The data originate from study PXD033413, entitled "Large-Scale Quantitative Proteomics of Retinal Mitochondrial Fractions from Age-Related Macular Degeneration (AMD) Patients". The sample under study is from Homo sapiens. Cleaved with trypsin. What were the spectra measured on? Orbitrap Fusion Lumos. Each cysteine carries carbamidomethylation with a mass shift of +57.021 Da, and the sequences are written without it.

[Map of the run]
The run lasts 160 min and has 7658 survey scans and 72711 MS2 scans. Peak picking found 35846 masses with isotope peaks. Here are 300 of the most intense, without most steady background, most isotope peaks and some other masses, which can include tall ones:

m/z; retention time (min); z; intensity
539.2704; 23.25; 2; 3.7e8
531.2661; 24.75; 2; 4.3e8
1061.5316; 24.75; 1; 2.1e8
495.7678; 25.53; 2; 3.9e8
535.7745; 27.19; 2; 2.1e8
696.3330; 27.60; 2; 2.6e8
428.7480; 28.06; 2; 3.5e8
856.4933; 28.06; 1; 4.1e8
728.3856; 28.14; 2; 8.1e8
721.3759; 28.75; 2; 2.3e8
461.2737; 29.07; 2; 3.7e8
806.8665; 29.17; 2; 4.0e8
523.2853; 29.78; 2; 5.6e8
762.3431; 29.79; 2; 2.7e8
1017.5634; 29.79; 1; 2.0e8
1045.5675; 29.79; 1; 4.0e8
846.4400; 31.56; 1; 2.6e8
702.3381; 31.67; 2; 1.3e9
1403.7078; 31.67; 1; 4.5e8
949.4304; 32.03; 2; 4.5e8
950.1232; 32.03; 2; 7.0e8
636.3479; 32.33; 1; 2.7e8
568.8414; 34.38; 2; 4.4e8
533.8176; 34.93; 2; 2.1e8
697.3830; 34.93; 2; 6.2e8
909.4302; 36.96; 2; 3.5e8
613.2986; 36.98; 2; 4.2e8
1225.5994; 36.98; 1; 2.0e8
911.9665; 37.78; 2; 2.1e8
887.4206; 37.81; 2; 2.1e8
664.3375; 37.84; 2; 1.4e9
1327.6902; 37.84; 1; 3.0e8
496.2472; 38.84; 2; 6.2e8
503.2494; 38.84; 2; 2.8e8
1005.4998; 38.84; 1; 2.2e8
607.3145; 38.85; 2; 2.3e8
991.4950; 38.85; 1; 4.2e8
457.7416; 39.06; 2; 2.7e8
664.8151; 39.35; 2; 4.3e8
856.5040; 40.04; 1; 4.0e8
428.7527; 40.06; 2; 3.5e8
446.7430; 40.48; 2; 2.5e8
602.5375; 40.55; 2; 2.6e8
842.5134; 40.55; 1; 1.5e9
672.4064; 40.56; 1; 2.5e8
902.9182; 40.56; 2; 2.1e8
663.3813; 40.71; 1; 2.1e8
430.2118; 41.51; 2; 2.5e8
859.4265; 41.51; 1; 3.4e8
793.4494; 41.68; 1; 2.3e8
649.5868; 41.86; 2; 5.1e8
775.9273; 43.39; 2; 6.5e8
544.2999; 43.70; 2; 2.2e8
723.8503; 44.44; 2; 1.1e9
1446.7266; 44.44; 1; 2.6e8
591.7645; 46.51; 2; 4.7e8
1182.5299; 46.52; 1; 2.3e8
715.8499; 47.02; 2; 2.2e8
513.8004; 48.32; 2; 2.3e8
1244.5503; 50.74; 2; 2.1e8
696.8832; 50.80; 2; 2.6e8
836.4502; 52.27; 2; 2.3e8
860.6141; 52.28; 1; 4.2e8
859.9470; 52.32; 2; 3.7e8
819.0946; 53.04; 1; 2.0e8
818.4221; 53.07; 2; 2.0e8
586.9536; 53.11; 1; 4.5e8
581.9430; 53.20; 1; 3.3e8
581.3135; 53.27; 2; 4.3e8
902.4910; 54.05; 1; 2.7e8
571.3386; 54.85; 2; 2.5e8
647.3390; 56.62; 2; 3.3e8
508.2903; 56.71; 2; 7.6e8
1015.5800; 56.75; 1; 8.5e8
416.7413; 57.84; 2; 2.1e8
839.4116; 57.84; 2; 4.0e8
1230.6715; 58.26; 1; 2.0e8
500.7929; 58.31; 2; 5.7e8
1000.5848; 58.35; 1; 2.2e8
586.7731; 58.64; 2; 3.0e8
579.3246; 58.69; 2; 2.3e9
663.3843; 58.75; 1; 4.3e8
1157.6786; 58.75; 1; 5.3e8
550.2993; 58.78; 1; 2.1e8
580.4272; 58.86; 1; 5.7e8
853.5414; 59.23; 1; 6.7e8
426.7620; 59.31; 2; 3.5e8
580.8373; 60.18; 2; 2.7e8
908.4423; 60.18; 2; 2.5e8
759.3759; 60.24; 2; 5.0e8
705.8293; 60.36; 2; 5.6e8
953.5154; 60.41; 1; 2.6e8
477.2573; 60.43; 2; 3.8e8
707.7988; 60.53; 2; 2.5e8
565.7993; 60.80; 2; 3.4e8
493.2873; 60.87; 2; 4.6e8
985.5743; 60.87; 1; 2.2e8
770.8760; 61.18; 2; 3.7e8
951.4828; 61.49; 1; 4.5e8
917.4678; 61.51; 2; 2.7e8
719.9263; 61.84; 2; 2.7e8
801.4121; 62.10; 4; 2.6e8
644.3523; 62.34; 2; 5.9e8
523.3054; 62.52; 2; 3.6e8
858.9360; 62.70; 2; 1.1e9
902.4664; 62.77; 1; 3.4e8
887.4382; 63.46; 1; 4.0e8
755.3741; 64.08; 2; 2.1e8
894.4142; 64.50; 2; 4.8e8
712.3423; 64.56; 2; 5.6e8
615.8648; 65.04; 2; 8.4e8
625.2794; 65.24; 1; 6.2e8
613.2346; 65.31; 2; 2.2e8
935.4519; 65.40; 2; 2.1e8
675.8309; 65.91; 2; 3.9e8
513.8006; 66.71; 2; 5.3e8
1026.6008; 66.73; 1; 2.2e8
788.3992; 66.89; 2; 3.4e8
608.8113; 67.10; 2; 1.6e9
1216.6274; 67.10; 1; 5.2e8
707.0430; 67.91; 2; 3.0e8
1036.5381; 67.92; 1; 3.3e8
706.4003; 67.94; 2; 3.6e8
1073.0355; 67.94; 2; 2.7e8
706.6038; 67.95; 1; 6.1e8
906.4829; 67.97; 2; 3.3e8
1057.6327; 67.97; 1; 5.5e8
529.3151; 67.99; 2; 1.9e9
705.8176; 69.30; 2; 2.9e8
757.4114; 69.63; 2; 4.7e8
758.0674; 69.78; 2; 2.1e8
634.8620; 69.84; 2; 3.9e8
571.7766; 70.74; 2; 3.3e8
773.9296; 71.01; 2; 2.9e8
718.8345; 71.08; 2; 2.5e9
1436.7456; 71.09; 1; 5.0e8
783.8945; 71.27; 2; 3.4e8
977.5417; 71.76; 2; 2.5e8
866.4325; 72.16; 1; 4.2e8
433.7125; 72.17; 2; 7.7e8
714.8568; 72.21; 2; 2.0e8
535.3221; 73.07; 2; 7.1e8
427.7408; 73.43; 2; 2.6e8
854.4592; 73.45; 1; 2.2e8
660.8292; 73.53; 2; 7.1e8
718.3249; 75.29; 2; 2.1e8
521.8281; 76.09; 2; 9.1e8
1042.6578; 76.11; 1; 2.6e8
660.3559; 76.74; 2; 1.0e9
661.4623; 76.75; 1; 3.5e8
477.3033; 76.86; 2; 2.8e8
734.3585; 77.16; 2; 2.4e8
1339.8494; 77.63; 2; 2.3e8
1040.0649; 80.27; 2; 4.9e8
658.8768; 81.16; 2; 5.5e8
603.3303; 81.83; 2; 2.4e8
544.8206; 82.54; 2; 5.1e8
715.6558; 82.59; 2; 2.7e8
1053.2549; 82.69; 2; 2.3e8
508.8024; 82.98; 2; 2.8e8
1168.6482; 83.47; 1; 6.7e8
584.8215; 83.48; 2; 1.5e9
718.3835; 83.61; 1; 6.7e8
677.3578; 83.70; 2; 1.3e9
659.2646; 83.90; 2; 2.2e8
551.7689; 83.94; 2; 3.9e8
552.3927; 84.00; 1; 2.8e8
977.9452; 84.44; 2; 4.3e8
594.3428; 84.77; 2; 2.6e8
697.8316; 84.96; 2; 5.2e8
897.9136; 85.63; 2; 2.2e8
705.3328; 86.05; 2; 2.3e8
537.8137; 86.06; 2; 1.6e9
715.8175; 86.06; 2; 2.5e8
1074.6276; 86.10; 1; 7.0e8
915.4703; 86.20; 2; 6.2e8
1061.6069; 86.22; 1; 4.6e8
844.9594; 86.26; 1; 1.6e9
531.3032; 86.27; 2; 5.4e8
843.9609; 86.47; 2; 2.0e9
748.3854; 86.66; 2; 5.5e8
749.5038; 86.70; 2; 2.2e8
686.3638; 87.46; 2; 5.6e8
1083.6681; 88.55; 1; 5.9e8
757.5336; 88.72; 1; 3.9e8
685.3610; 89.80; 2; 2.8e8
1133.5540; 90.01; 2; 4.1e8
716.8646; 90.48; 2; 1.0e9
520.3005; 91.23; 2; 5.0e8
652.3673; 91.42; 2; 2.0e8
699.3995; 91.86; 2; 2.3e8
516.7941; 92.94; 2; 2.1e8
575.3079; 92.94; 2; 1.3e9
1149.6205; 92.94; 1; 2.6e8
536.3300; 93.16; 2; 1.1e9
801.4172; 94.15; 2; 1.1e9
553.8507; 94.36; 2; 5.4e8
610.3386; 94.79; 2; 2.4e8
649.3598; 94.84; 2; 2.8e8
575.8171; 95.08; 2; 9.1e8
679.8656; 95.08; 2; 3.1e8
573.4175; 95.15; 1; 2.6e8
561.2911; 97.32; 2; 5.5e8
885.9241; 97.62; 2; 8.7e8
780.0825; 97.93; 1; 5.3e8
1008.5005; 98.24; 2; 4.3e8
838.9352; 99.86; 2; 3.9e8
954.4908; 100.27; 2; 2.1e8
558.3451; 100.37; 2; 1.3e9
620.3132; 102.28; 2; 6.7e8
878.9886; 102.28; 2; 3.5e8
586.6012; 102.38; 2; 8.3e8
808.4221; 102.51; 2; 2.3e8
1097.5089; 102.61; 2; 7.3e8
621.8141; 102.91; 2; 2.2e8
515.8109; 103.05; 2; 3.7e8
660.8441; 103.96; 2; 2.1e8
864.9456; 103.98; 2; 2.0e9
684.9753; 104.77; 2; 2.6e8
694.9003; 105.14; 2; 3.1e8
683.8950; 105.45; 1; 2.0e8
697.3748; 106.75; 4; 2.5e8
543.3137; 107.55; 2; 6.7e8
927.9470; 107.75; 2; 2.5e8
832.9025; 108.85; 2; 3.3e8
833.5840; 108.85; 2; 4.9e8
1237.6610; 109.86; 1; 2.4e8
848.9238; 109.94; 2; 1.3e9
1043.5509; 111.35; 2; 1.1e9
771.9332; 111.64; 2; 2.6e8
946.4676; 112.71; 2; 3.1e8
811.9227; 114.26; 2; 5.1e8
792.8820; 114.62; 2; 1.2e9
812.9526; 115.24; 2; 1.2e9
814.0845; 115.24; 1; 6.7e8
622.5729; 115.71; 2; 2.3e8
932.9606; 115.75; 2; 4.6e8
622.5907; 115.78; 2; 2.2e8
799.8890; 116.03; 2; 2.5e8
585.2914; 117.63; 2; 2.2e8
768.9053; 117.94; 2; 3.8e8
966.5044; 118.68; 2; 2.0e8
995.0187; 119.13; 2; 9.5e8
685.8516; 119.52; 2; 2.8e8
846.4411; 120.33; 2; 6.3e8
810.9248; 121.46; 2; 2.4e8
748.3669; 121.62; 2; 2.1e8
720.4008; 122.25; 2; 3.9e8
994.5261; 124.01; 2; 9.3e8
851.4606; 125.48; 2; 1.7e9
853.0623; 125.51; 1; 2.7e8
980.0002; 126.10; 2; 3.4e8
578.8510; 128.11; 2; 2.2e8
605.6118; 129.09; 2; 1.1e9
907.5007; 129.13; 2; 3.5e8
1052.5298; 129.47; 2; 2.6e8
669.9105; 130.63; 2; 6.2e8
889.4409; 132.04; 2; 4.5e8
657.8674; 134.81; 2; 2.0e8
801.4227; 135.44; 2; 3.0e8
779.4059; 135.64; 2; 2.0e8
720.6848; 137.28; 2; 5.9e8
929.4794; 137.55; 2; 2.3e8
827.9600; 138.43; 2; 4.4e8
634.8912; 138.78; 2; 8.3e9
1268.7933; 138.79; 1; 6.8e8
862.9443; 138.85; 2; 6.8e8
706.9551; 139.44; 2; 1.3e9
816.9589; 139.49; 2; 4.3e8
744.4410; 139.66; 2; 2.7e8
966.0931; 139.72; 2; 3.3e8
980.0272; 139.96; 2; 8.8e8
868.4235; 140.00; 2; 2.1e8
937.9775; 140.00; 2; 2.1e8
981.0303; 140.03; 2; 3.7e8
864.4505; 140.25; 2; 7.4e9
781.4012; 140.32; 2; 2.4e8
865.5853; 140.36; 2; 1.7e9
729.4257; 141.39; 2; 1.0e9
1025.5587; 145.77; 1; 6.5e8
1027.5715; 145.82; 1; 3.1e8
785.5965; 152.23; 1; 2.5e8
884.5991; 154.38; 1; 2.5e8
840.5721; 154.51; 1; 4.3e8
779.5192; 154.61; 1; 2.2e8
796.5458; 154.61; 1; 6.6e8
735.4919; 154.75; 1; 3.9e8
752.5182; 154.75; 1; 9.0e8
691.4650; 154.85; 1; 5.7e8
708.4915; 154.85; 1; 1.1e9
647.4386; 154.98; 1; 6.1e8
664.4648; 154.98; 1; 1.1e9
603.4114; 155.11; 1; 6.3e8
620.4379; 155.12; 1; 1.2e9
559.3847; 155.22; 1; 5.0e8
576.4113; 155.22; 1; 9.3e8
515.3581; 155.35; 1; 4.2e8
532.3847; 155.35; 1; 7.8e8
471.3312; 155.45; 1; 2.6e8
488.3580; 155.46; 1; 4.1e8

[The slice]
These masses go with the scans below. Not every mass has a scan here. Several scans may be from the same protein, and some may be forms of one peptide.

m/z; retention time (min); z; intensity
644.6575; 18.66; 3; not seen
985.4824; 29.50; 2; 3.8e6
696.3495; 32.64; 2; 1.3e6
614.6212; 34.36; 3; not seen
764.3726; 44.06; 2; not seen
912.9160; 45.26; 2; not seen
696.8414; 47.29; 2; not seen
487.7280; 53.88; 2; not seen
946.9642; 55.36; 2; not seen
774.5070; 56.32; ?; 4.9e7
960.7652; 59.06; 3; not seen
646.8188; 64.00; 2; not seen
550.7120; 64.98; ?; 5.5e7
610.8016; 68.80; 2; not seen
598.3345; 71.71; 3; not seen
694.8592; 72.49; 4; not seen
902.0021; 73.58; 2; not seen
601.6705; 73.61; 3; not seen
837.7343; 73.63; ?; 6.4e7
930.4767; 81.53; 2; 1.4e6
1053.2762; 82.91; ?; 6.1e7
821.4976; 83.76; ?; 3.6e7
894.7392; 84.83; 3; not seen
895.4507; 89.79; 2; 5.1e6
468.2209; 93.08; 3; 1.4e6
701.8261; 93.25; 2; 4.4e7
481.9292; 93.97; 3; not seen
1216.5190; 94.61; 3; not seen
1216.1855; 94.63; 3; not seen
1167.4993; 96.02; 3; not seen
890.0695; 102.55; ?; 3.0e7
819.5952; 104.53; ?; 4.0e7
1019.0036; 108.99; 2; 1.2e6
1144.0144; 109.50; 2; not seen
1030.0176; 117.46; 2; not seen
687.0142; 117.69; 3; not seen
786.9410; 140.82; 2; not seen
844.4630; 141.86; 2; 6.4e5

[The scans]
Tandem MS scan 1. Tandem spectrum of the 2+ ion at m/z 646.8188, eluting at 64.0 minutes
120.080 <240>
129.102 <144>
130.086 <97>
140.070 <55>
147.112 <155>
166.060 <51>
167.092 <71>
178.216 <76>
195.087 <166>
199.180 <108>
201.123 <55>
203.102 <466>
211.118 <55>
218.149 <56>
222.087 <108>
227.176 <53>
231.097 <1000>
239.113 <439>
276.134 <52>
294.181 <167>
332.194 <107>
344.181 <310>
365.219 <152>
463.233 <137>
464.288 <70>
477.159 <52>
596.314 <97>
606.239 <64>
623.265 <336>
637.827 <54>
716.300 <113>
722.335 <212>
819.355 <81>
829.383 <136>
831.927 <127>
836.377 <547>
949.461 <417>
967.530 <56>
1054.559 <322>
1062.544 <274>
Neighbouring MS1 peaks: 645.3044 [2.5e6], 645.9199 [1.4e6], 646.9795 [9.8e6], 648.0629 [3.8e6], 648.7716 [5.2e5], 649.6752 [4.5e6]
Labelled peaks:
129.102  y(1)-H2O
130.086  y(1)-NH3
147.112  y(1)
199.180  internal-LL-CO
201.123  y(2)-NH3
203.102  a(2)
218.149  y(2)
227.176  internal-LL
231.097  b(2)
332.194  y(3)
344.181  b(3)
463.233  y(4)
477.159  internal-CMNA
606.239  y(5)-NH3
623.265  y(5)
722.335  y(6)
819.355  y(7)-NH3
836.377  y(7)
949.461  y(8)
1062.544  y(9)
Assignment: TELLNVCMNAK - high
From: Folate receptor alpha (FOLR1, P15328)

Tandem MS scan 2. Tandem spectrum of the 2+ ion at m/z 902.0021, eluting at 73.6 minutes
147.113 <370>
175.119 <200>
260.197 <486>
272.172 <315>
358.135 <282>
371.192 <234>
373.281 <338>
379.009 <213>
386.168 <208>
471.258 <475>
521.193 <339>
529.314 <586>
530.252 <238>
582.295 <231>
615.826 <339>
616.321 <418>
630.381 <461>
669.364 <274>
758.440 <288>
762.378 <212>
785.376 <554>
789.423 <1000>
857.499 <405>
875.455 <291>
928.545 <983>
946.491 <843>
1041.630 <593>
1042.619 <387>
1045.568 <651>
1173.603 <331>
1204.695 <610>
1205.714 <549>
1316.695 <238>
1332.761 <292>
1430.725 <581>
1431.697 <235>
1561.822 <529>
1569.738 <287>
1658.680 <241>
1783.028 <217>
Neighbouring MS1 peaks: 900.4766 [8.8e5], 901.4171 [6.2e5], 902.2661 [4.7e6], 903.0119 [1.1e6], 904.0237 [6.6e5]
Labelled peaks:
147.113  y(1)
260.197  y(2)
358.135  internal-NDQ
371.192  internal-GAEL
373.281  y(3)
386.168  internal-QGAE
471.258  b(4)
615.826  b(11)++
630.381  y(6)
758.440  y(7)
762.378  b(6)
875.455  b(7)
928.545  y(9)
946.491  b(8)
1041.630  y(10)
1045.568  b(9)
1204.695  y(11)
1332.761  y(12)
1430.725  b(13)
1561.822  y(14)
Assignment: KINDQYIAVQGAELIK - high
From: Transmembrane protein 168 (TMEM168, Q9H0V1)

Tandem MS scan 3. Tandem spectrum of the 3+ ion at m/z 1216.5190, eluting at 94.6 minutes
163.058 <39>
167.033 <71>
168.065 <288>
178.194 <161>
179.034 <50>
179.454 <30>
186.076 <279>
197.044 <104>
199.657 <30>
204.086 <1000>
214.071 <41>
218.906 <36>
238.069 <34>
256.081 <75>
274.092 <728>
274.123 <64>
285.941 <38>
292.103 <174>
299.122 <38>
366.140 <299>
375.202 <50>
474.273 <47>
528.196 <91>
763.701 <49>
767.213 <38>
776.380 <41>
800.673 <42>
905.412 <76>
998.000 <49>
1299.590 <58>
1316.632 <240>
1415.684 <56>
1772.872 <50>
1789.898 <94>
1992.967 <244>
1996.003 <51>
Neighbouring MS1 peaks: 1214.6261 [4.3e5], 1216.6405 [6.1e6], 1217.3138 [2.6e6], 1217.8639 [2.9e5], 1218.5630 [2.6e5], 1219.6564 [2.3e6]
Labelled peaks:
168.065  HexNAc-2H2O oxonium
186.076  HexNAc-H2O oxonium
204.086  HexNAc oxonium
366.140  HexHexNAc oxonium
375.202  b(3)
474.273  b(4)
528.196  Hex2HexNAc oxonium
776.380  y(6)
905.412  y(7)
1299.590  y(11)-NH3
1316.632  y(11)
1415.684  y(12)
1789.898  Y0
1992.967  Y1
Assignment: FLNVTPNVEVNVECR plus an N-glycan near 1858 Da; its composition is open - fairly high
From: Sodium/potassium-transporting ATPase subunit beta-2 (ATP1B2, P14415)

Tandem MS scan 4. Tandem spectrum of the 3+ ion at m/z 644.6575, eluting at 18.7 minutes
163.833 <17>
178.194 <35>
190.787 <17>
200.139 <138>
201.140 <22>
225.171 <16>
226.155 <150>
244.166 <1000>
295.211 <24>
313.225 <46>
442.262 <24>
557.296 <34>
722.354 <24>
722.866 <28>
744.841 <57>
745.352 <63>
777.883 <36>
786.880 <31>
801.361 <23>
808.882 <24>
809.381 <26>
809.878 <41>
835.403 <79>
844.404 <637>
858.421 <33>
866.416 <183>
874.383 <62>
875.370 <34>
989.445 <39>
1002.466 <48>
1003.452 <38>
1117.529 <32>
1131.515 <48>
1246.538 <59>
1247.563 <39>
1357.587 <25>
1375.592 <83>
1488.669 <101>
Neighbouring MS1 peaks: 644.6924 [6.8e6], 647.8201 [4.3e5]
Labelled peaks: no assignments
Assignment: no confident match

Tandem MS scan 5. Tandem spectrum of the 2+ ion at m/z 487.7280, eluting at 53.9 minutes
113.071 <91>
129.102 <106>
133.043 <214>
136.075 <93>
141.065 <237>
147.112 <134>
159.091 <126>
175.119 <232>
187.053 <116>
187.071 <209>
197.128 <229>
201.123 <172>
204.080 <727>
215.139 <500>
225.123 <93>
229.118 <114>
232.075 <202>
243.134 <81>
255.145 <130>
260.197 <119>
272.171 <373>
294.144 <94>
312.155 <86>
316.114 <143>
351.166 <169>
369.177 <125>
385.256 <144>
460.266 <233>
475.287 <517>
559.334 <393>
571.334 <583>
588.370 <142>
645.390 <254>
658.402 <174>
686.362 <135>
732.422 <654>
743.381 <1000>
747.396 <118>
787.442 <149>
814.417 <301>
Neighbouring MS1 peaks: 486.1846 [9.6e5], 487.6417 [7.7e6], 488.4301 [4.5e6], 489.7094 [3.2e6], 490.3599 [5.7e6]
Labelled peaks:
133.043  a(1)
159.091  Imm-W
175.119  y(1)
204.080  a(2)
232.075  b(2)
255.145  y(2)-NH3
272.171  y(2)
385.256  y(3)
571.334  y(4)
686.362  y(5)
743.381  y(6)
814.417  y(7)
Assignment: CAGDWLPR - high
From: Alpha-1,3/1,6-mannosyltransferase ALG2 (ALG2, Q9H553)
Apparently also in the isolation window: ELSGLGSALK (2+, m/z 487.78): y(1) 147.112, b(2) 243.134, y(2) 260.197, y(5) 475.287, y(6) 588.370, y(7) 645.390, y(8) 732.422

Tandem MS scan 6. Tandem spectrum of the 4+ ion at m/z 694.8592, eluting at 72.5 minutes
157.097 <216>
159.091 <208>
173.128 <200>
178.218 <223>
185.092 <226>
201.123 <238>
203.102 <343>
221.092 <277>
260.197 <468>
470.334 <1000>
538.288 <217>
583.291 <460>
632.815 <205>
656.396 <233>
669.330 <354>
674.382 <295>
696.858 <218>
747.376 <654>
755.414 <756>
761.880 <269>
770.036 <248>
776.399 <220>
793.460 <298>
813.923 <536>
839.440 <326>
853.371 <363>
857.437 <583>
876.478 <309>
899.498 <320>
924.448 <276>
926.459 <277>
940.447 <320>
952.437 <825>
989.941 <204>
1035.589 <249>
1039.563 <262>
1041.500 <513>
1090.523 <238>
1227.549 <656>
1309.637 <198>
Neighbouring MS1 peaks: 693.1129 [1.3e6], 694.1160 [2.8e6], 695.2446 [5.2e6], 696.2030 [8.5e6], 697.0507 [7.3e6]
Labelled peaks:
159.091  Imm-W
260.197  y(2)
470.334  y(4)
583.291  b(11)++
632.815  b(12)++
656.396  y(6)
696.858  b(14)++
793.460  y(7)
940.447  b(9)-NH3
1035.589  y(9)
Assignment: KTVAYHEAGHAVAGWYLEHADPLLK - fairly high
From: Mitochondrial inner membrane m-AAA protease component AFG3L2 (AFG3L2, Q9Y4W6)

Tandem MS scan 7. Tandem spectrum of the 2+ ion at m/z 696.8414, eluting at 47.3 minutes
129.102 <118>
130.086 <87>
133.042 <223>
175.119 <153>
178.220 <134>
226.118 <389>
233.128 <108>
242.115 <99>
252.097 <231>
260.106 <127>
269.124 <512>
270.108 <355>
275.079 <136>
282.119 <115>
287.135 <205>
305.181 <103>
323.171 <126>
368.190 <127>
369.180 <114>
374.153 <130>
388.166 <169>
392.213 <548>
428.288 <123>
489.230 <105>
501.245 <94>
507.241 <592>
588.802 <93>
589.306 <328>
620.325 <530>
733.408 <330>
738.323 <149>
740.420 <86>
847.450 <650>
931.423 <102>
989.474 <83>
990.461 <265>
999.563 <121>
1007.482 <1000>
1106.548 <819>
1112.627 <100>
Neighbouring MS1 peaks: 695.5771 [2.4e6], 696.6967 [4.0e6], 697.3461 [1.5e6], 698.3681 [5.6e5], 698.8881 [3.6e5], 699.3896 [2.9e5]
Labelled peaks:
129.102  y(1)-H2O
130.086  y(1)-NH3
133.042  Imm-C(cam)
260.106  internal-VC
269.124  b(2)-H2O
270.108  b(2)-NH3
275.079  internal-CN
287.135  b(2)
305.181  y(3)
368.190  b(3)-H2O
369.180  b(3)-NH3
388.166  internal-CNL
392.213  y(4)
489.230  y(5)-H2O
501.245  internal-CNLI
507.241  y(5)
620.325  y(6)
733.408  y(7)
847.450  y(8)
989.474  y(9)-H2O
990.461  y(9)-NH3
1007.482  y(9)
1106.548  y(10)
Assignment: ER[+0.9840]VCNLIDSGTK - fairly high
From: Methylmalonate-semialdehyde/malonate-semialdehyde dehydrogenase [acylating], mitochondrial (ALDH6A1, Q02252)

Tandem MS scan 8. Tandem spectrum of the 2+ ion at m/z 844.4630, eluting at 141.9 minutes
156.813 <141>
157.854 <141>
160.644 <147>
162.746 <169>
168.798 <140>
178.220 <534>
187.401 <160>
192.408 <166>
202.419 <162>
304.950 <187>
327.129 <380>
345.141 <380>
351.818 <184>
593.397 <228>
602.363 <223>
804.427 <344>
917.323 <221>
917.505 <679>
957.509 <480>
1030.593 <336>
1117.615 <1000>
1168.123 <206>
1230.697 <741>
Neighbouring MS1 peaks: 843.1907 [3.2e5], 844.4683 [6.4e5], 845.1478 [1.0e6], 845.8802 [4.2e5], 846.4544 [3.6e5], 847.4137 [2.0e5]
Labelled peaks:
327.129  b(3)-H2O
345.141  b(3)
602.363  y(6)
804.427  y(8)
917.505  y(9)
1030.593  y(10)
1117.615  y(11)
1230.697  y(12)
Assignment: ESQILSLLSDIGSGIR - fairly high
From: Inhibitor of nuclear factor kappa-B kinase subunit alpha (CHUK, O15111)

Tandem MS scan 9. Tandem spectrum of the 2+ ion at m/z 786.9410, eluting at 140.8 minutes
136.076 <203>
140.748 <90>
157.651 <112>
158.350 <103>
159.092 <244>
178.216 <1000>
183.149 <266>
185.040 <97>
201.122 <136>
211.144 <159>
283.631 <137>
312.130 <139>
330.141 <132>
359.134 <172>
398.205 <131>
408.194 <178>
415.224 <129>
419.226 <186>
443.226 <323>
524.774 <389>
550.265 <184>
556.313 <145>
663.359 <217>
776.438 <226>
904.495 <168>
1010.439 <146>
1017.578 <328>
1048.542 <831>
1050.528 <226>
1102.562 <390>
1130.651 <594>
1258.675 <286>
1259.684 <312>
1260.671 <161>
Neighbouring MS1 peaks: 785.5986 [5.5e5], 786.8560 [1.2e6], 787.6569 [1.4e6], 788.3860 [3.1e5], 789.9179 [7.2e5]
Labelled peaks:
312.130  b(4)-H2O
330.141  b(4)
419.226  y(4)
443.226  b(5)
550.265  y(5)
556.313  b(6)
663.359  y(6)
776.438  y(7)
904.495  y(8)
1017.578  y(9)
1130.651  y(10)
Assignment: GGSQILLQLLMNASK - high
From: Cytosolic carboxypeptidase 1 (AGTPBP1, Q9UPW5)

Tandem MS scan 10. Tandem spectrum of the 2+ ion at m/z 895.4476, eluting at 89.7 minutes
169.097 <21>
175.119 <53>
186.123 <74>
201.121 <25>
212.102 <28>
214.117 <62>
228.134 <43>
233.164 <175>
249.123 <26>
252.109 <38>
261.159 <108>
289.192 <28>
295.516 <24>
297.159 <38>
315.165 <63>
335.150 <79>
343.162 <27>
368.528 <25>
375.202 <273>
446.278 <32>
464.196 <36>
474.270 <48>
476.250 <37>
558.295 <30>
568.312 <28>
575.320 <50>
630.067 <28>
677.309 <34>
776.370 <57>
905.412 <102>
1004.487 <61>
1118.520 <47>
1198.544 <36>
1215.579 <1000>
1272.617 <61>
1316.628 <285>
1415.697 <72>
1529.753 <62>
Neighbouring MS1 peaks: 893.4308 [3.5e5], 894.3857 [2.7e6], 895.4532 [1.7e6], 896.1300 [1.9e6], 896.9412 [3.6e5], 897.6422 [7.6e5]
Labelled peaks:
175.119  y(1)
186.123  internal-NV-CO
212.102  internal-PN
214.117  internal-NV
228.134  internal-LN
233.164  a(2)
261.159  b(2)
297.159  internal-NVT-H2O
315.165  internal-NVT
335.150  y(2)
343.162  internal-NVE
375.202  b(3)
446.278  a(4)
464.196  y(3)
474.270  b(4)
558.295  b(5)-NH3
575.320  b(5)
677.309  y(5)
776.370  y(6)
905.412  y(7)
1004.487  y(8)
1118.520  y(9)
1198.544  y(10)-NH3
1215.579  y(10)
1316.628  y(11)
1415.697  y(12)
1529.753  y(13)
Assignment: FLNVTPNVEVNVECR - high
From: Sodium/potassium-transporting ATPase subunit beta-2 (ATP1B2, P14415)

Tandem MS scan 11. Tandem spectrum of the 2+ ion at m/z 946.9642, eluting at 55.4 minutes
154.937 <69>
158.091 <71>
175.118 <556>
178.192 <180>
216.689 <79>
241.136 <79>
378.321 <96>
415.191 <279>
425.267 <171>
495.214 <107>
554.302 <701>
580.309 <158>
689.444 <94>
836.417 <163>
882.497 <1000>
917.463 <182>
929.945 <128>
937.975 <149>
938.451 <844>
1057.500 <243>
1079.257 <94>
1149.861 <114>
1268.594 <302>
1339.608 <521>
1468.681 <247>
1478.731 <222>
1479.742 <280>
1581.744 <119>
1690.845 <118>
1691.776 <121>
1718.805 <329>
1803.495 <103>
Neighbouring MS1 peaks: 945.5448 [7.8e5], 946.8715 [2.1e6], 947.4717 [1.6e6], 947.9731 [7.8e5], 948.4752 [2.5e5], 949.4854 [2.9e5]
Labelled peaks:
158.091  y(1)-NH3
175.118  y(1)
415.191  b(3)
495.214  b(4)-NH3
554.302  y(4)
836.417  b(7)
938.451  prec-NH3++
1057.500  y(9)
1268.594  y(11)
1339.608  b(12)
1478.731  y(13)
1479.742  y(13) isotope
1581.744  b(14)
1718.805  b(15)
Assignment: REEPLPNPGSFDELHR - fairly high
From: Mitochondrial import receptor subunit TOM40B (TOMM40L, Q969M1)

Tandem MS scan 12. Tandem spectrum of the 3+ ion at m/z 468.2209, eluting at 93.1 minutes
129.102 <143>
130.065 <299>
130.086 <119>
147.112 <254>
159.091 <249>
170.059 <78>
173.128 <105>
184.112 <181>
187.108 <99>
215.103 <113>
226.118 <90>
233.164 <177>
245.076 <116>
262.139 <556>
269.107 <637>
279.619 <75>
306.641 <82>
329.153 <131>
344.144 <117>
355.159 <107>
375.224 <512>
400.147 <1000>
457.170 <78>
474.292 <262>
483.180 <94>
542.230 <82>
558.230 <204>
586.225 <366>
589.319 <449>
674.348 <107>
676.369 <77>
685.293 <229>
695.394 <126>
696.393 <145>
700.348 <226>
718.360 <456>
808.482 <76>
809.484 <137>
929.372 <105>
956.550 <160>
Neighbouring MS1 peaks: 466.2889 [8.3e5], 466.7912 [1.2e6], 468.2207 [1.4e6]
Labelled peaks:
129.102  y(1)-H2O
130.086  y(1)-NH3
147.112  y(1)
159.091  Imm-W
187.108  internal-DV-CO
215.103  internal-DV
245.076  internal-ED
262.139  y(2)
269.107  b(2)
344.144  internal-VED
375.224  y(3)
400.147  b(3)
474.292  y(4)
558.230  a(4)
586.225  b(4)
589.319  y(5)
685.293  b(5)
700.348  y(6)-H2O
718.360  y(6)
929.372  b(7)
Assignment: MHMWVEDVLDK - high
From: Prenylcysteine oxidase 1 (PCYOX1, Q9UHG3)

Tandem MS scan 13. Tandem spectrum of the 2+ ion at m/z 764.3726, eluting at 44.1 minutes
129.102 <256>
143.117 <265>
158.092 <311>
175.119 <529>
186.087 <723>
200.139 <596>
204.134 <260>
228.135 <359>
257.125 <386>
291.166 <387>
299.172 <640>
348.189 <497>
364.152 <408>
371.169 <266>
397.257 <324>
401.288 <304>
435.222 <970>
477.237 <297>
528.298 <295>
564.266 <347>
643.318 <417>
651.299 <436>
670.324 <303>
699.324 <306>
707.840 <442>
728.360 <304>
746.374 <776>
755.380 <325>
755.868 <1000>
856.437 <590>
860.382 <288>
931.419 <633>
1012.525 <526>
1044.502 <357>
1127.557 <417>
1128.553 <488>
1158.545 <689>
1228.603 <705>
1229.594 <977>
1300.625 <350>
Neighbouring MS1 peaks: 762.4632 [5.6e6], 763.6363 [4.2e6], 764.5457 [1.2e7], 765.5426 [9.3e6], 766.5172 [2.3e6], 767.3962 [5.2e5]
Labelled peaks:
129.102  y(1)-H2O
200.139  a(2)
228.135  b(2)
257.125  internal-NAA
299.172  b(3)
371.169  internal-NAAN
699.324  y(13)-NH3++
707.840  y(13)++
755.380  prec-H2O++
755.868  prec-NH3++
860.382  y(7)
931.419  y(8)
1044.502  y(9)
1158.545  y(10)
1229.594  y(11)
1300.625  y(12)
Assignment: INAANIATDDERD[-18.0106]K - very low; else INAANIATD[-18.0106]DERDK - very low; else INAANIATDD[-18.0106]ERDK - very low; else INAANIAT[-18.0106]DDERDK - very low
Same sequence; the site is what is uncertain.
From: Sodium/potassium-transporting ATPase subunit beta-2 (ATP1B2, P14415), if the peptide is right

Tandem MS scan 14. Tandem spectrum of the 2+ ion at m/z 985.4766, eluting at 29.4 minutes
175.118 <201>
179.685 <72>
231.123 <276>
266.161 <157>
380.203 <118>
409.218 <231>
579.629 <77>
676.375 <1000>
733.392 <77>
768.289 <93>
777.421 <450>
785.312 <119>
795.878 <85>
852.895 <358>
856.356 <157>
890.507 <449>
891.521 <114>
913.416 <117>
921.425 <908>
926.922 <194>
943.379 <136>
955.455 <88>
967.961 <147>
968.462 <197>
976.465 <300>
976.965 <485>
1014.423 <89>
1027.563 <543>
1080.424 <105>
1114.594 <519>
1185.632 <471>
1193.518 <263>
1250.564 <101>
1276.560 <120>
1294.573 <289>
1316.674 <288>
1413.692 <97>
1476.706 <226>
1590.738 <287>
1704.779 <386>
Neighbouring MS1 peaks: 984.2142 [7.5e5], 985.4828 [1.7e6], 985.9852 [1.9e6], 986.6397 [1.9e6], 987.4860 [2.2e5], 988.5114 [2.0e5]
Labelled peaks:
175.118  y(1)
266.161  b(2)
380.203  b(3)
409.218  y(3)
676.375  y(6)
768.289  b(6)-NH3
777.421  y(7)
785.312  b(6)
795.878  y(14)++
852.895  y(15)++
856.356  b(7)
890.507  y(8)
921.425  y(16)++
943.379  b(8)
976.465  prec-H2O++
976.965  prec-NH3++
1027.563  y(9)
1080.424  b(9)
1114.594  y(10)
1185.632  y(11)
1193.518  b(10)
1276.560  b(11)-H2O
1294.573  b(11)
1316.674  y(12)
1476.706  y(13)
1590.738  y(14)
1704.779  y(15)
Assignment: KHNNCMASHLTPAVYAR - high
From: Creatine kinase U-type, mitochondrial (CKMT1A, P12532)

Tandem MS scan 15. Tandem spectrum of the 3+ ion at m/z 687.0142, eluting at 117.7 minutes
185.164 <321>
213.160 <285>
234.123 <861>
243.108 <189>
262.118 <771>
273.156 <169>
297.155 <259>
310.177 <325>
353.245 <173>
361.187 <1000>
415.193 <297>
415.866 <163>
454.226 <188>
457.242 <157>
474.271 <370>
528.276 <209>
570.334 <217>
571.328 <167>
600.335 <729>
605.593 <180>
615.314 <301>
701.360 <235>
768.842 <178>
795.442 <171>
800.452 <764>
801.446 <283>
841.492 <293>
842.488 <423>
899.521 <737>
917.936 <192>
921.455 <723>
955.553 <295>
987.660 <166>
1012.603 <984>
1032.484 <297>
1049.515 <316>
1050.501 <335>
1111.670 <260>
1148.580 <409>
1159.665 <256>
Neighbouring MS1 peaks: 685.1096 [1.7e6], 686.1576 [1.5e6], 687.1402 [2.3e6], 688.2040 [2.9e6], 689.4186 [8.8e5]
Labelled peaks:
297.155  internal-PAQ
310.177  y(2)
415.193  b(4)
457.242  internal-TNQI
528.276  b(5)
615.314  b(6)
921.455  y(7)
1032.484  y(8)-NH3
1049.515  y(8)
1148.580  y(9)
Assignment: ATNQISPAQVQGYFMLYK - fairly high
From: Mitochondrial chaperone BCS1 (BCS1L, Q9Y276)

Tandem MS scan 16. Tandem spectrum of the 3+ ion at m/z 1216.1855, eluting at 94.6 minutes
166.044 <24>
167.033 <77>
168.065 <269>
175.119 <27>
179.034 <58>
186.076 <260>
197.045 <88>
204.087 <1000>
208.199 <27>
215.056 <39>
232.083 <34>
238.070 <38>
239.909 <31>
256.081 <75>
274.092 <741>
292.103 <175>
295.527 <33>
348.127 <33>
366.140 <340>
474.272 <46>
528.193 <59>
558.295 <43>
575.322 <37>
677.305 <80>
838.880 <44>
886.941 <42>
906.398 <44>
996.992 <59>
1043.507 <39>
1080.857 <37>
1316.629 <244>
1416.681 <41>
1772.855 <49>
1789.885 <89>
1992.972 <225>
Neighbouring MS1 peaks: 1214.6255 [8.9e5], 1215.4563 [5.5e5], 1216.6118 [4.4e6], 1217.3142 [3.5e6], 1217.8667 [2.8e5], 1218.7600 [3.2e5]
Labelled peaks:
168.065  HexNAc-2H2O oxonium
175.119  y(1)
186.076  HexNAc-H2O oxonium
204.087  HexNAc oxonium
274.092  NeuAc-H2O oxonium
292.103  NeuAc oxonium
366.140  HexHexNAc oxonium
474.272  b(4)
528.193  Hex2HexNAc oxonium
558.295  b(5)-NH3
575.322  b(5)
677.305  y(5)
996.992  Y1++
1316.629  y(11)
1789.885  Y0
1992.972  Y1
Assignment: FLNVTPNVEVNVECR plus an N-glycan near 1857 Da; its composition is open - fairly high
From: Sodium/potassium-transporting ATPase subunit beta-2 (ATP1B2, P14415)

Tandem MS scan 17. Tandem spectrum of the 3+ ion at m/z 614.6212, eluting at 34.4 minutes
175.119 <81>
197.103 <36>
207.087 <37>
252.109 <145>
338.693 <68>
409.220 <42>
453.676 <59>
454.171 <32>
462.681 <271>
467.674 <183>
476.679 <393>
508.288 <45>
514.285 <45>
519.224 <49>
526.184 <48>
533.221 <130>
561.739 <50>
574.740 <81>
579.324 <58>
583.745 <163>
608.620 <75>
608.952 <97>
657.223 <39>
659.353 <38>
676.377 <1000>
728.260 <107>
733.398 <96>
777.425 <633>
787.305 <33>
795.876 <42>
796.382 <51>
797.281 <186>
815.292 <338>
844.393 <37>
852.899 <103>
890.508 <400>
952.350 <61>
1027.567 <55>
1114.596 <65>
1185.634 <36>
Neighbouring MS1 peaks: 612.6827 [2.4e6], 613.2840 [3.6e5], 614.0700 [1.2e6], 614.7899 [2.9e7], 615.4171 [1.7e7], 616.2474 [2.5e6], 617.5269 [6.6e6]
Compared with scan 14, this peptide measures about 128.10 Da lighter. The peaks in common include scan 14's y(6), y(7), y(8), y(9), y(10), y(11), y(14)++ and y(15)++. Moved by the same mass: that scan's b(3) to 252.109 (b(2) here), b(6) to 657.223 (b(5) here), b(7) to 728.260 (b(6) here), b(8) to 815.292 (b(7) here).
Labelled peaks:
175.119  y(1)
252.109  b(2)
338.693  y(6)++
409.220  y(3)
467.674  b(8)-H2O++
476.679  b(8)++
508.288  y(4)
514.285  y(9)++
526.184  b(4)
533.221  b(9)++
574.740  b(10)-H2O++
579.324  y(5)
583.745  b(10)++
608.620  prec-H2O+++
608.952  prec-NH3+++
657.223  b(5)
659.353  y(6)-NH3
676.377  y(6)
728.260  b(6)
777.425  y(7)
795.876  y(14)++
796.382  y(14)++ isotope
797.281  b(7)-H2O
815.292  b(7)
844.393  y(15)-NH3++
852.899  y(15)++
890.508  y(8)
952.350  b(8)
1027.567  y(9)
1114.596  y(10)
1185.634  y(11)
Assignment: HNNCMASHLTPAVYAR - high
From: Creatine kinase U-type, mitochondrial (CKMT1A, P12532)

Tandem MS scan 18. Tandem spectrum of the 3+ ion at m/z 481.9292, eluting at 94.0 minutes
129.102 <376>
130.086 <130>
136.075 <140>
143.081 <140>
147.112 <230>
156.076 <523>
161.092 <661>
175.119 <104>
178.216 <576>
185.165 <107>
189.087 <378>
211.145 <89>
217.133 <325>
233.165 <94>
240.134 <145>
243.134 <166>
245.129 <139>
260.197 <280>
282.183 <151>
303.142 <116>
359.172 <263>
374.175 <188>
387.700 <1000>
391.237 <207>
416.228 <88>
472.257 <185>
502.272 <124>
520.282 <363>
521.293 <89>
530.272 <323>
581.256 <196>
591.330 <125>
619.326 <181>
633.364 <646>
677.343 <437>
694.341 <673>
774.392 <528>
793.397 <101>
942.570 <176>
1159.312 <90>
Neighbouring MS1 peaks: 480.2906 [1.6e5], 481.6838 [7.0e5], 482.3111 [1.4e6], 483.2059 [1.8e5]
Labelled peaks:
129.102  y(1)-H2O
130.086  y(1)-NH3
147.112  y(1)
260.197  y(2)
374.175  internal-LEM
391.237  y(3)
502.272  y(4)-H2O
520.282  y(4)
581.256  b(5)-H2O
633.364  y(5)
694.341  b(6)-H2O
942.570  y(8)
Assignment: EDEKPLVLEMLK - high
From: Probable N-acetyltransferase 14 (NAT14, Q8WUY8)

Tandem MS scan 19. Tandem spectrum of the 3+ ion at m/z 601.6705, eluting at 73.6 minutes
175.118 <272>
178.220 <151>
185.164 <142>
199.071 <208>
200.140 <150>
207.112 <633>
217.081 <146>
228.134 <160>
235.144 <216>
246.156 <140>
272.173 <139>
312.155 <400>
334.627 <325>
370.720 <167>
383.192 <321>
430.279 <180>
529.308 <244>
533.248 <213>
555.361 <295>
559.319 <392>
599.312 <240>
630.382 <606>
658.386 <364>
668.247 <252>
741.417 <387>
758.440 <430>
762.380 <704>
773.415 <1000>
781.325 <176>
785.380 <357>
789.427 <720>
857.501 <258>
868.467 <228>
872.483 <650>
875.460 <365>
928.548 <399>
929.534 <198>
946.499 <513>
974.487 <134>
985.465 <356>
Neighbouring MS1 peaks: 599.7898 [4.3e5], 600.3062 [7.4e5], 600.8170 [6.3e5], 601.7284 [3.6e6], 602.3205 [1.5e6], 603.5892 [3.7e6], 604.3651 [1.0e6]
Same neutral mass as scan 2, in a different charge state and at about the same time. Recurring here: that scan's b(6), b(7), b(8), y(6), y(7) and y(9).
Labelled peaks:
370.720  y(7)-H2O++
599.312  b(5)
630.382  y(6)
741.417  y(7)-NH3
758.440  y(7)
762.380  b(6)
857.501  y(8)
875.460  b(7)
928.548  y(9)
946.499  b(8)
Assignment: KINDQYIAVQGAELIK - fairly high
From: Transmembrane protein 168 (TMEM168, Q9H0V1)
Apparently also in the isolation window: ESIVDVEGVVR (2+, m/z 601.32): y(1) 175.118, b(2) 217.081, y(4) 430.279, y(5) 559.319, y(6) 658.386, y(7) 773.415, y(8) 872.483

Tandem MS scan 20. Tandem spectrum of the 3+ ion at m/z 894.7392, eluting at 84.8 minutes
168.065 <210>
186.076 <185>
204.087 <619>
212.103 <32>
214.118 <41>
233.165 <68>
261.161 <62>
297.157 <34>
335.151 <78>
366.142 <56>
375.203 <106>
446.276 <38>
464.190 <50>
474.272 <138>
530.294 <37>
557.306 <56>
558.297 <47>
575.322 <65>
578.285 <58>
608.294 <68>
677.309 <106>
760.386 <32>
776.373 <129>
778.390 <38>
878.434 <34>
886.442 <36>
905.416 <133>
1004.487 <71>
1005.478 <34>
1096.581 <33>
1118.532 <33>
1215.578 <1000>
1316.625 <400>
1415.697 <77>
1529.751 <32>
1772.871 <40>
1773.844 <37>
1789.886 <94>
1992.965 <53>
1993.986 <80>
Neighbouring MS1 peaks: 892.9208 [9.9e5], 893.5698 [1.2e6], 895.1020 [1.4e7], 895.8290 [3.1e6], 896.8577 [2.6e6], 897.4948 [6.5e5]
Labelled peaks:
168.065  HexNAc-2H2O oxonium
186.076  HexNAc-H2O oxonium
204.087  HexNAc oxonium
212.103  internal-PN
214.118  internal-NV
233.165  a(2)
261.161  b(2)
335.151  y(2)
366.142  HexHexNAc oxonium
375.203  b(3)
446.276  a(4)
464.190  y(3)
474.272  b(4)
557.306  b(5)-H2O
558.297  b(5)-NH3
575.322  b(5)
608.294  y(10)++
677.309  y(5)
776.373  y(6)
905.416  y(7)
1004.487  y(8)
1096.581  b(10)-NH3
1118.532  y(9)
1215.578  y(10)
1316.625  y(11)
1415.697  y(12)
1529.751  y(13)
1789.886  Y0
1992.965  Y1
Assignment: FLN[+892.3172]VTPNVEVNVECR - fairly high
From: Sodium/potassium-transporting ATPase subunit beta-2 (ATP1B2, P14415)

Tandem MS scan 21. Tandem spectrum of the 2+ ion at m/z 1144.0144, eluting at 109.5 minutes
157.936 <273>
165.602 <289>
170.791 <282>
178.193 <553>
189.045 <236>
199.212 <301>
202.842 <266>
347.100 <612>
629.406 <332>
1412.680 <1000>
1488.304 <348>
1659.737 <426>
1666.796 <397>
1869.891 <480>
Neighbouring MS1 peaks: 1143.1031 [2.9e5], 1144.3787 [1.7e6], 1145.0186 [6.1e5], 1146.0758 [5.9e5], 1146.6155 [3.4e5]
Labelled peaks:
347.100  b(3)
1412.680  y(12)
1659.737  y(14)
1869.891  y(16)
Assignment: ACDAPISCPLGEEEYTFSLK - low
From: Thrombospondin type-1 domain-containing protein 7B (THSD7B, Q9C0I4), if the peptide is right

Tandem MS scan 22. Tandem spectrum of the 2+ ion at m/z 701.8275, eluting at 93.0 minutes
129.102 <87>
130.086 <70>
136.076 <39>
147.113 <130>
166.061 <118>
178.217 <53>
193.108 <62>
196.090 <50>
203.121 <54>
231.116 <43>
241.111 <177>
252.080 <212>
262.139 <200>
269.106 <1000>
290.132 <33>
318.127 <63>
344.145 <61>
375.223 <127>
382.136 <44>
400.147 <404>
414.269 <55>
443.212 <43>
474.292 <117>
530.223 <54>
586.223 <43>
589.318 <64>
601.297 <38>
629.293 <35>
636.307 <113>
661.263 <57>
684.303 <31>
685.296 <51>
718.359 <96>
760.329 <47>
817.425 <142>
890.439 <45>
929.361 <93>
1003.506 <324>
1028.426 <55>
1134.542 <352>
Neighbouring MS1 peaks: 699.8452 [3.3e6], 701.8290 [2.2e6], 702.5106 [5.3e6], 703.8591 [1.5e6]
The same neutral mass as scan 12, in a different charge state and at about the same time. The peaks in common include scan 12's b(5), b(7), y(1), y(2), y(3), y(4), y(5) and y(6).
Labelled peaks:
129.102  y(1)-H2O
130.086  y(1)-NH3
147.113  y(1)
241.111  a(2)
262.139  y(2)
269.106  b(2)
290.132  internal-MW-CO
318.127  internal-MW
344.145  internal-VED
375.223  y(3)
382.136  b(3)-H2O
400.147  b(3)
443.212  internal-VEDV
474.292  y(4)
530.223  internal-WVED
586.223  b(4)
589.318  y(5)
636.307  y(10)++
685.296  b(5)
718.359  y(6)
817.425  y(7)
929.361  b(7)
1003.506  y(8)
1028.426  b(8)
1134.542  y(9)
Assignment: MHMWVEDVLDK - high
From: Prenylcysteine oxidase 1 (PCYOX1, Q9UHG3)

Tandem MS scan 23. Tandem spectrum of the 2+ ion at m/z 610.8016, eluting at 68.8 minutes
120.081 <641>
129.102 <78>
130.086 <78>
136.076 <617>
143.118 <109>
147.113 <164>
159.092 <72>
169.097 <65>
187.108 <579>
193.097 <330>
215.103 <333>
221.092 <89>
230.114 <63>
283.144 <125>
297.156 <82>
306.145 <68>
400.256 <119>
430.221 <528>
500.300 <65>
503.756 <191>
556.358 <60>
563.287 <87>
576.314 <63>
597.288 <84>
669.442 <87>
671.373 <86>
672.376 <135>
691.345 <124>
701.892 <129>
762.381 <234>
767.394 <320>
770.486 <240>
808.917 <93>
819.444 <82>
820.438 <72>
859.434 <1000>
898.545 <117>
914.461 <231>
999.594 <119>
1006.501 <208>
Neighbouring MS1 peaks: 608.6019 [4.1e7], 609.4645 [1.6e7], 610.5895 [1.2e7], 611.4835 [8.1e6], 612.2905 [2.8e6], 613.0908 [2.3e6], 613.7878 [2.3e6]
Labelled peaks:
120.081  Imm-F
129.102  y(1)-H2O
130.086  y(1)-NH3
147.113  y(1)
169.097  internal-PA
187.108  a(2)
215.103  b(2)
297.156  internal-PAQ
430.221  y(8)++
503.756  y(9)++
563.287  y(5)
691.345  y(6)
762.381  y(7)
859.434  y(8)
1006.501  y(9)
Assignment: DVFPAQMEGVK - high
From: Mitochondrial import receptor subunit TOM40B (TOMM40L, Q969M1)

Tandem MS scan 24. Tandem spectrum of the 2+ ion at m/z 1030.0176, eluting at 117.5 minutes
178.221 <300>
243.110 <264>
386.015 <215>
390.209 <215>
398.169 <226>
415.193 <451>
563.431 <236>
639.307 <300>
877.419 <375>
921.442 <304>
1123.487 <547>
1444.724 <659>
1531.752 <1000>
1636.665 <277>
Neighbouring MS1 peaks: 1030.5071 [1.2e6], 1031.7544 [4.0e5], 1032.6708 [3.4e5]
Labelled peaks:
243.110  internal-NQ
398.169  b(4)-NH3
415.193  b(4)
921.442  y(7)
1444.724  y(12)
1531.752  y(13)
Assignment: ATNQISPAQVQGYFMLYK - low
From: Mitochondrial chaperone BCS1 (BCS1L, Q9Y276), if the peptide is right

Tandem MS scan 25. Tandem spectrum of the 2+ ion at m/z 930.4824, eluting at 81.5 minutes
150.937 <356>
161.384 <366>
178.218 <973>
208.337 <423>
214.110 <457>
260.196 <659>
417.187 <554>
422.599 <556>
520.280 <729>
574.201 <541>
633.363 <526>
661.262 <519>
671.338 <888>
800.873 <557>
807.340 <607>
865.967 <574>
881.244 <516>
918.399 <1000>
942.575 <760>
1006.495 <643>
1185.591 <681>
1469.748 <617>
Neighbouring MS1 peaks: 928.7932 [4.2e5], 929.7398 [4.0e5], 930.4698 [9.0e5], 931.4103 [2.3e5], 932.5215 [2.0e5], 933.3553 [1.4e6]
Compared with scan 18, this peptide measures about 416.18 Da heavier. Shared peaks include scan 18's y(2), y(4), y(5) and y(8).
Labelled peaks:
260.196  y(2)
417.187  b(3)
520.280  y(4)
633.363  y(5)
661.262  b(5)
865.967  y(14)++
918.399  b(7)
942.575  y(8)
1469.748  b(12)
Assignment: EMREDEKPLVLEMLK - high
From: Probable N-acetyltransferase 14 (NAT14, Q8WUY8)

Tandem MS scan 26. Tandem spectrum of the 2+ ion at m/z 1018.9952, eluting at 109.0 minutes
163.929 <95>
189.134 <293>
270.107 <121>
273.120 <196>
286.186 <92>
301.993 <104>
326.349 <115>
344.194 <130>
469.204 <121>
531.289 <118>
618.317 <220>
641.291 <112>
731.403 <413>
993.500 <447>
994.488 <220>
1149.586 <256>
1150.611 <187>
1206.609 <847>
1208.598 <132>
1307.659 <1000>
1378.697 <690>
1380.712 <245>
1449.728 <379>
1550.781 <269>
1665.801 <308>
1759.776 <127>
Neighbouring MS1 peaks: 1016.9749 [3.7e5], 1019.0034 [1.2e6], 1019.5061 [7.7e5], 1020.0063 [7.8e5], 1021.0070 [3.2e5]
Labelled peaks:
189.134  y(1)
273.120  b(4)
469.204  b(6)-H2O
531.289  y(4)
618.317  y(5)
641.291  b(8)-H2O
731.403  y(6)
993.500  y(8)
1149.586  y(10)
1206.609  y(11)
1307.659  y(12)
1378.697  y(13)
1449.728  y(14)
1550.781  y(15)
1665.801  y(16)
Assignment: GTGGVDTAATGGVFDISNLDR[+14.0157] - fairly high
From: Creatine kinase U-type, mitochondrial (CKMT1A, P12532)

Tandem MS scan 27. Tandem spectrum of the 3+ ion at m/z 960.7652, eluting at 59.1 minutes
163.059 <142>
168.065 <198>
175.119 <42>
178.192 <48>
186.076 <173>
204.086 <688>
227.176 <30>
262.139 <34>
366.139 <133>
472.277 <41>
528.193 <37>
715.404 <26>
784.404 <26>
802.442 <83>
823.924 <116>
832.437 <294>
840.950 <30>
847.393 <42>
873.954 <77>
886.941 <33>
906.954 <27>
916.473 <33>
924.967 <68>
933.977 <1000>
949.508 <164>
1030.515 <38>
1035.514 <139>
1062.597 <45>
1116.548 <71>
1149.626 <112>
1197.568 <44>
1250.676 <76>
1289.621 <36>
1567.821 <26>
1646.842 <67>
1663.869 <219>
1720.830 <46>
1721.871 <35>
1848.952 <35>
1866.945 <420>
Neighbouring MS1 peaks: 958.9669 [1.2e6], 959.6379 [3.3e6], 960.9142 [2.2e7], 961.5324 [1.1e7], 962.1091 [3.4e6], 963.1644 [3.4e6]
Labelled peaks:
168.065  HexNAc-2H2O oxonium
186.076  HexNAc-H2O oxonium
204.086  HexNAc oxonium
262.139  y(2)
366.139  HexHexNAc oxonium
472.277  y(4)
528.193  Hex2HexNAc oxonium
715.404  y(6)
802.442  y(7)
832.437  Y0++
933.977  Y1++
949.508  y(8)
1035.514  Y2++
1062.597  y(9)
1116.548  Y3++
1149.626  y(10)
1197.568  Y4++
1250.676  y(11)
1663.869  Y0
1866.945  Y1
Assignment: GELN[+1216.4229]TSIFSSRPIDK - fairly high
From: Prenylcysteine oxidase 1 (PCYOX1, Q9UHG3)

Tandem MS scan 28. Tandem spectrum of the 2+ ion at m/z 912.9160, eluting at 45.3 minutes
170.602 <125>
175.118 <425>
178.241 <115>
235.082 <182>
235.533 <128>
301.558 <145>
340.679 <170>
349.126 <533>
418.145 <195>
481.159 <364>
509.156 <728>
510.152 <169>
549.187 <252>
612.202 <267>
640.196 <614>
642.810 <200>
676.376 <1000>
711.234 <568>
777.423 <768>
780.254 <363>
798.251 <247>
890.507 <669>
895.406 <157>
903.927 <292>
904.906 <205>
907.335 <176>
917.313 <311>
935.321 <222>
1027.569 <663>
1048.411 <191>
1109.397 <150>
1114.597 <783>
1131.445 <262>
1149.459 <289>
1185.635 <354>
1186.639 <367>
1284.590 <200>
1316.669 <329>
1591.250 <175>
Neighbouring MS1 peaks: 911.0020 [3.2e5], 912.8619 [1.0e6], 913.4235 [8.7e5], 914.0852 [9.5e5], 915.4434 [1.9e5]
Compared with scan 17, the neutral mass is about 17.02 Da lighter. Recurring here: that scan's y(1), y(6), y(7), y(8), y(9), y(10) and y(11). Moved by the same mass: scan 17's b(2) to 235.082, b(4) to 509.156, b(5) to 640.196, b(6) to 711.234, b(8) to 935.321.
Labelled peaks:
175.118  y(1)
235.082  b(2)
349.126  b(3)
481.159  a(4)
509.156  b(4)
612.202  a(5)
640.196  b(5)
676.376  y(6)
711.234  b(6)
777.423  y(7)
780.254  b(7)-H2O
890.507  y(8)
917.313  b(8)-H2O
935.321  b(8)
1027.569  y(9)
1048.411  b(9)
1114.597  y(10)
1131.445  b(10)-H2O
1149.459  b(10)
1185.635  y(11)
1186.639  y(11) isotope
1316.669  y(12)
Assignment: HN[-17.0265]NCMASHLTPAVYAR - low; else HNN[-17.0265]CMASHLTPAVYAR - very low
Same sequence; the site is what is uncertain.
From: Creatine kinase U-type, mitochondrial (CKMT1A, P12532), if the peptide is right

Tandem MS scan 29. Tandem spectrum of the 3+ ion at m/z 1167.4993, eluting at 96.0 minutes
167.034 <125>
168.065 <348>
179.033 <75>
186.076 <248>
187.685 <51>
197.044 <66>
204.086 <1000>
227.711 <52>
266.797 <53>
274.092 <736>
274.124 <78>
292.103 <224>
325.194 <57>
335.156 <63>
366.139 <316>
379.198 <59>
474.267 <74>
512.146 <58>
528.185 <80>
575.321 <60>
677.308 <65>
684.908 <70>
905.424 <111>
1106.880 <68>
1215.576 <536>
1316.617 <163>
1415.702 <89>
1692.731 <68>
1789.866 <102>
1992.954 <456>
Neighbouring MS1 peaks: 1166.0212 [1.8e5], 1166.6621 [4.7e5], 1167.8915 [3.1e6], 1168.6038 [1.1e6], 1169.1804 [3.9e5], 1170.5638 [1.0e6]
Labelled peaks:
168.065  HexNAc-2H2O oxonium
186.076  HexNAc-H2O oxonium
204.086  HexNAc oxonium
274.092  NeuAc-H2O oxonium
292.103  NeuAc oxonium
366.139  HexHexNAc oxonium
474.267  b(4)
528.185  Hex2HexNAc oxonium
575.321  b(5)
677.308  y(5)
905.424  y(7)
1215.576  y(10)
1316.617  y(11)
1415.702  y(12)
1789.866  Y0
1992.954  Y1
Assignment: FLN[+1710.5977]VTPNVEVNVECR - fairly high
From: Sodium/potassium-transporting ATPase subunit beta-2 (ATP1B2, P14415)

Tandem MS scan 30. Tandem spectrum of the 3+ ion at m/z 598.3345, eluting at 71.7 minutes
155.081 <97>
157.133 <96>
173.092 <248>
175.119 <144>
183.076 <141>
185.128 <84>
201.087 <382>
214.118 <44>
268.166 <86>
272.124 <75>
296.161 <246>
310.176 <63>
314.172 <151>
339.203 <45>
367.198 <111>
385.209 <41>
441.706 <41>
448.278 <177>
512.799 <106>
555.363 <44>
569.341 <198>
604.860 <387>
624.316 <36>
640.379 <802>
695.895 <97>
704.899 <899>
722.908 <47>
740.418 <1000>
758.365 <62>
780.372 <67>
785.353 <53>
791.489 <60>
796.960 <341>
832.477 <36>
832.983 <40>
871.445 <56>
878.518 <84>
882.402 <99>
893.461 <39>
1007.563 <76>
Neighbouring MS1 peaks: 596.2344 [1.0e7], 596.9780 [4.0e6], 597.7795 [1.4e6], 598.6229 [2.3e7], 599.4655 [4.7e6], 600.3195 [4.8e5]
Labelled peaks:
157.133  internal-AL-CO
173.092  a(2)
175.119  y(1)
183.076  b(2)-H2O
185.128  internal-AL
201.087  b(2)
272.124  internal-AEA
296.161  b(3)-H2O
314.172  b(3)
367.198  b(4)-H2O
385.209  b(4)
448.278  y(8)++
512.799  y(9)++
555.363  y(5)
569.341  y(10)++
604.860  y(11)++
640.379  y(12)++
695.895  y(13)-H2O++
704.899  y(13)++
740.418  y(14)++
791.489  y(7)-NH3
796.960  y(15)++
832.477  y(16)++
832.983  y(16)++ isotope
878.518  y(8)-NH3
1007.563  y(9)-NH3
Assignment: EALAEAALESPRPALVR - high
From: Na(+)/H(+) exchange regulatory cofactor NHE-RF1 (NHERF1, O14745)

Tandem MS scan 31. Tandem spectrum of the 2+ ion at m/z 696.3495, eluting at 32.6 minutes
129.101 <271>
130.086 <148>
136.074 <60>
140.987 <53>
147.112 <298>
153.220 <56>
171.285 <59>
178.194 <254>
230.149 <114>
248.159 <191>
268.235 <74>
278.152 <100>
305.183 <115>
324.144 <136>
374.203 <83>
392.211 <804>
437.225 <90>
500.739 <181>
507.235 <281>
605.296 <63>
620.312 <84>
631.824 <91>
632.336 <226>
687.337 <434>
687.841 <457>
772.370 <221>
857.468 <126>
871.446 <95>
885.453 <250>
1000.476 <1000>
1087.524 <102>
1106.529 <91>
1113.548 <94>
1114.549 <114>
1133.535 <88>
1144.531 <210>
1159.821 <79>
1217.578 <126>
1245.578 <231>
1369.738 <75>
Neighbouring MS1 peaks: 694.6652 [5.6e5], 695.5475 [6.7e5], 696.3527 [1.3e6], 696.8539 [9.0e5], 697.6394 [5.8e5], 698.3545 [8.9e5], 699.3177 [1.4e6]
Compared with scan 7, this peptide measures about 0.98 Da lighter. Shared peaks include that scan's y(3), y(4), y(5), y(6) and y(10).
Labelled peaks:
129.101  y(1)-H2O
130.086  y(1)-NH3
147.112  y(1)
230.149  y(2)-H2O
248.159  y(2)
305.183  y(3)
374.203  y(4)-H2O
392.211  y(4)
500.739  b(8)++
507.235  y(5)
620.312  y(6)
631.824  y(11)++
687.337  prec-H2O++
687.841  prec-H2O++ isotope
772.370  b(6)
885.453  b(7)
1000.476  b(8)
1106.529  y(10)
1144.531  b(10)
1217.578  a(11)
1245.578  b(11)
Assignment: ERVCNLIDSGTK - high
From: Methylmalonate-semialdehyde/malonate-semialdehyde dehydrogenase [acylating], mitochondrial (ALDH6A1, Q02252)

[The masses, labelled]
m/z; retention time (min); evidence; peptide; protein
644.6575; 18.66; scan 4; unlabelled; -
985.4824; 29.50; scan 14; KHNNCMASHLTPAVYAR; CKMT1A
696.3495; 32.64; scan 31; ERVCNLIDSGTK; ALDH6A1
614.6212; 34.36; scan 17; HNNCMASHLTPAVYAR; CKMT1A
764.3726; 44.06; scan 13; INAANIATDDERD[-18.0106]K (only a guess); ATP1B2, if the peptide is right
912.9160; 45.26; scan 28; HN[-17.0265]NCMASHLTPAVYAR (uncertain); CKMT1A, if the peptide is right
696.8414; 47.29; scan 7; ER[+0.9840]VCNLIDSGTK; ALDH6A1
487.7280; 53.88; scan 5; CAGDWLPR; ALG2
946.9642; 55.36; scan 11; REEPLPNPGSFDELHR; TOMM40L
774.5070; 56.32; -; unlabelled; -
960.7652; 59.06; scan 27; GELN[+1216.4229]TSIFSSRPIDK; PCYOX1
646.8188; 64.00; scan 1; TELLNVCMNAK; FOLR1
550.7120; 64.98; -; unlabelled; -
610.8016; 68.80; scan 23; DVFPAQMEGVK; TOMM40L
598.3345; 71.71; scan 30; EALAEAALESPRPALVR; NHERF1
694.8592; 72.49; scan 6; KTVAYHEAGHAVAGWYLEHADPLLK; AFG3L2
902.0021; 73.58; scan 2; KINDQYIAVQGAELIK; TMEM168
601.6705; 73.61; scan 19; KINDQYIAVQGAELIK; TMEM168
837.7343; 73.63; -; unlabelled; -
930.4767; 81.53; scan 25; EMREDEKPLVLEMLK; NAT14
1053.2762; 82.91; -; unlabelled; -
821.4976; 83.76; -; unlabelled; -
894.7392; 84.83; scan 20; FLN[+892.3172]VTPNVEVNVECR; ATP1B2
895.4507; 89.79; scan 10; FLNVTPNVEVNVECR; ATP1B2
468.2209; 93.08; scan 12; MHMWVEDVLDK; PCYOX1
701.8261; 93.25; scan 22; MHMWVEDVLDK; PCYOX1
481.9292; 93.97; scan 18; EDEKPLVLEMLK; NAT14
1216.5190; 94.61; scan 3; FLNVTPNVEVNVECR plus an N-glycan near 1858 Da; its composition is open; ATP1B2
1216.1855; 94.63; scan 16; FLNVTPNVEVNVECR, glycosylated (about 1857 Da of glycan, composition uncertain); ATP1B2
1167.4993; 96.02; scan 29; FLN[+1710.5977]VTPNVEVNVECR; ATP1B2
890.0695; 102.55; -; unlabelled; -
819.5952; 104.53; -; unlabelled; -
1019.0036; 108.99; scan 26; GTGGVDTAATGGVFDISNLDR[+14.0157]; CKMT1A
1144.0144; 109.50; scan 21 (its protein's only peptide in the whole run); ACDAPISCPLGEEEYTFSLK (uncertain); THSD7B, if the peptide is right (rests on one peptide)
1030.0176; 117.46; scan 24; ATNQISPAQVQGYFMLYK (uncertain); BCS1L, if the peptide is right
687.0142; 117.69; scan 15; ATNQISPAQVQGYFMLYK; BCS1L
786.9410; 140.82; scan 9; GGSQILLQLLMNASK; AGTPBP1
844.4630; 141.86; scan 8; ESQILSLLSDIGSGIR; CHUK

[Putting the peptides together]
- Scans 11 and 23: 2 peptides of Mitochondrial import receptor subunit TOM40B (TOMM40L, Q969M1). These scans cover residues 20-35 and 39-49 of its 308 residues.
- Scans 12, 22 and 27: 2 peptides of Prenylcysteine oxidase 1 (PCYOX1, Q9UHG3). These scans cover residues 152-162 and 350-364 of its 505 residues.
- Scans 14, 17 and 26: 3 peptides of Creatine kinase U-type, mitochondrial (CKMT1A, P12532). These scans cover residues 58-74 and 354-374 of its 417 residues. Scan 28 may belong here too.
- Scans 18 and 25: 2 peptides of Probable N-acetyltransferase 14 (NAT14, Q8WUY8). These scans cover residues 10-24 of its 206 residues.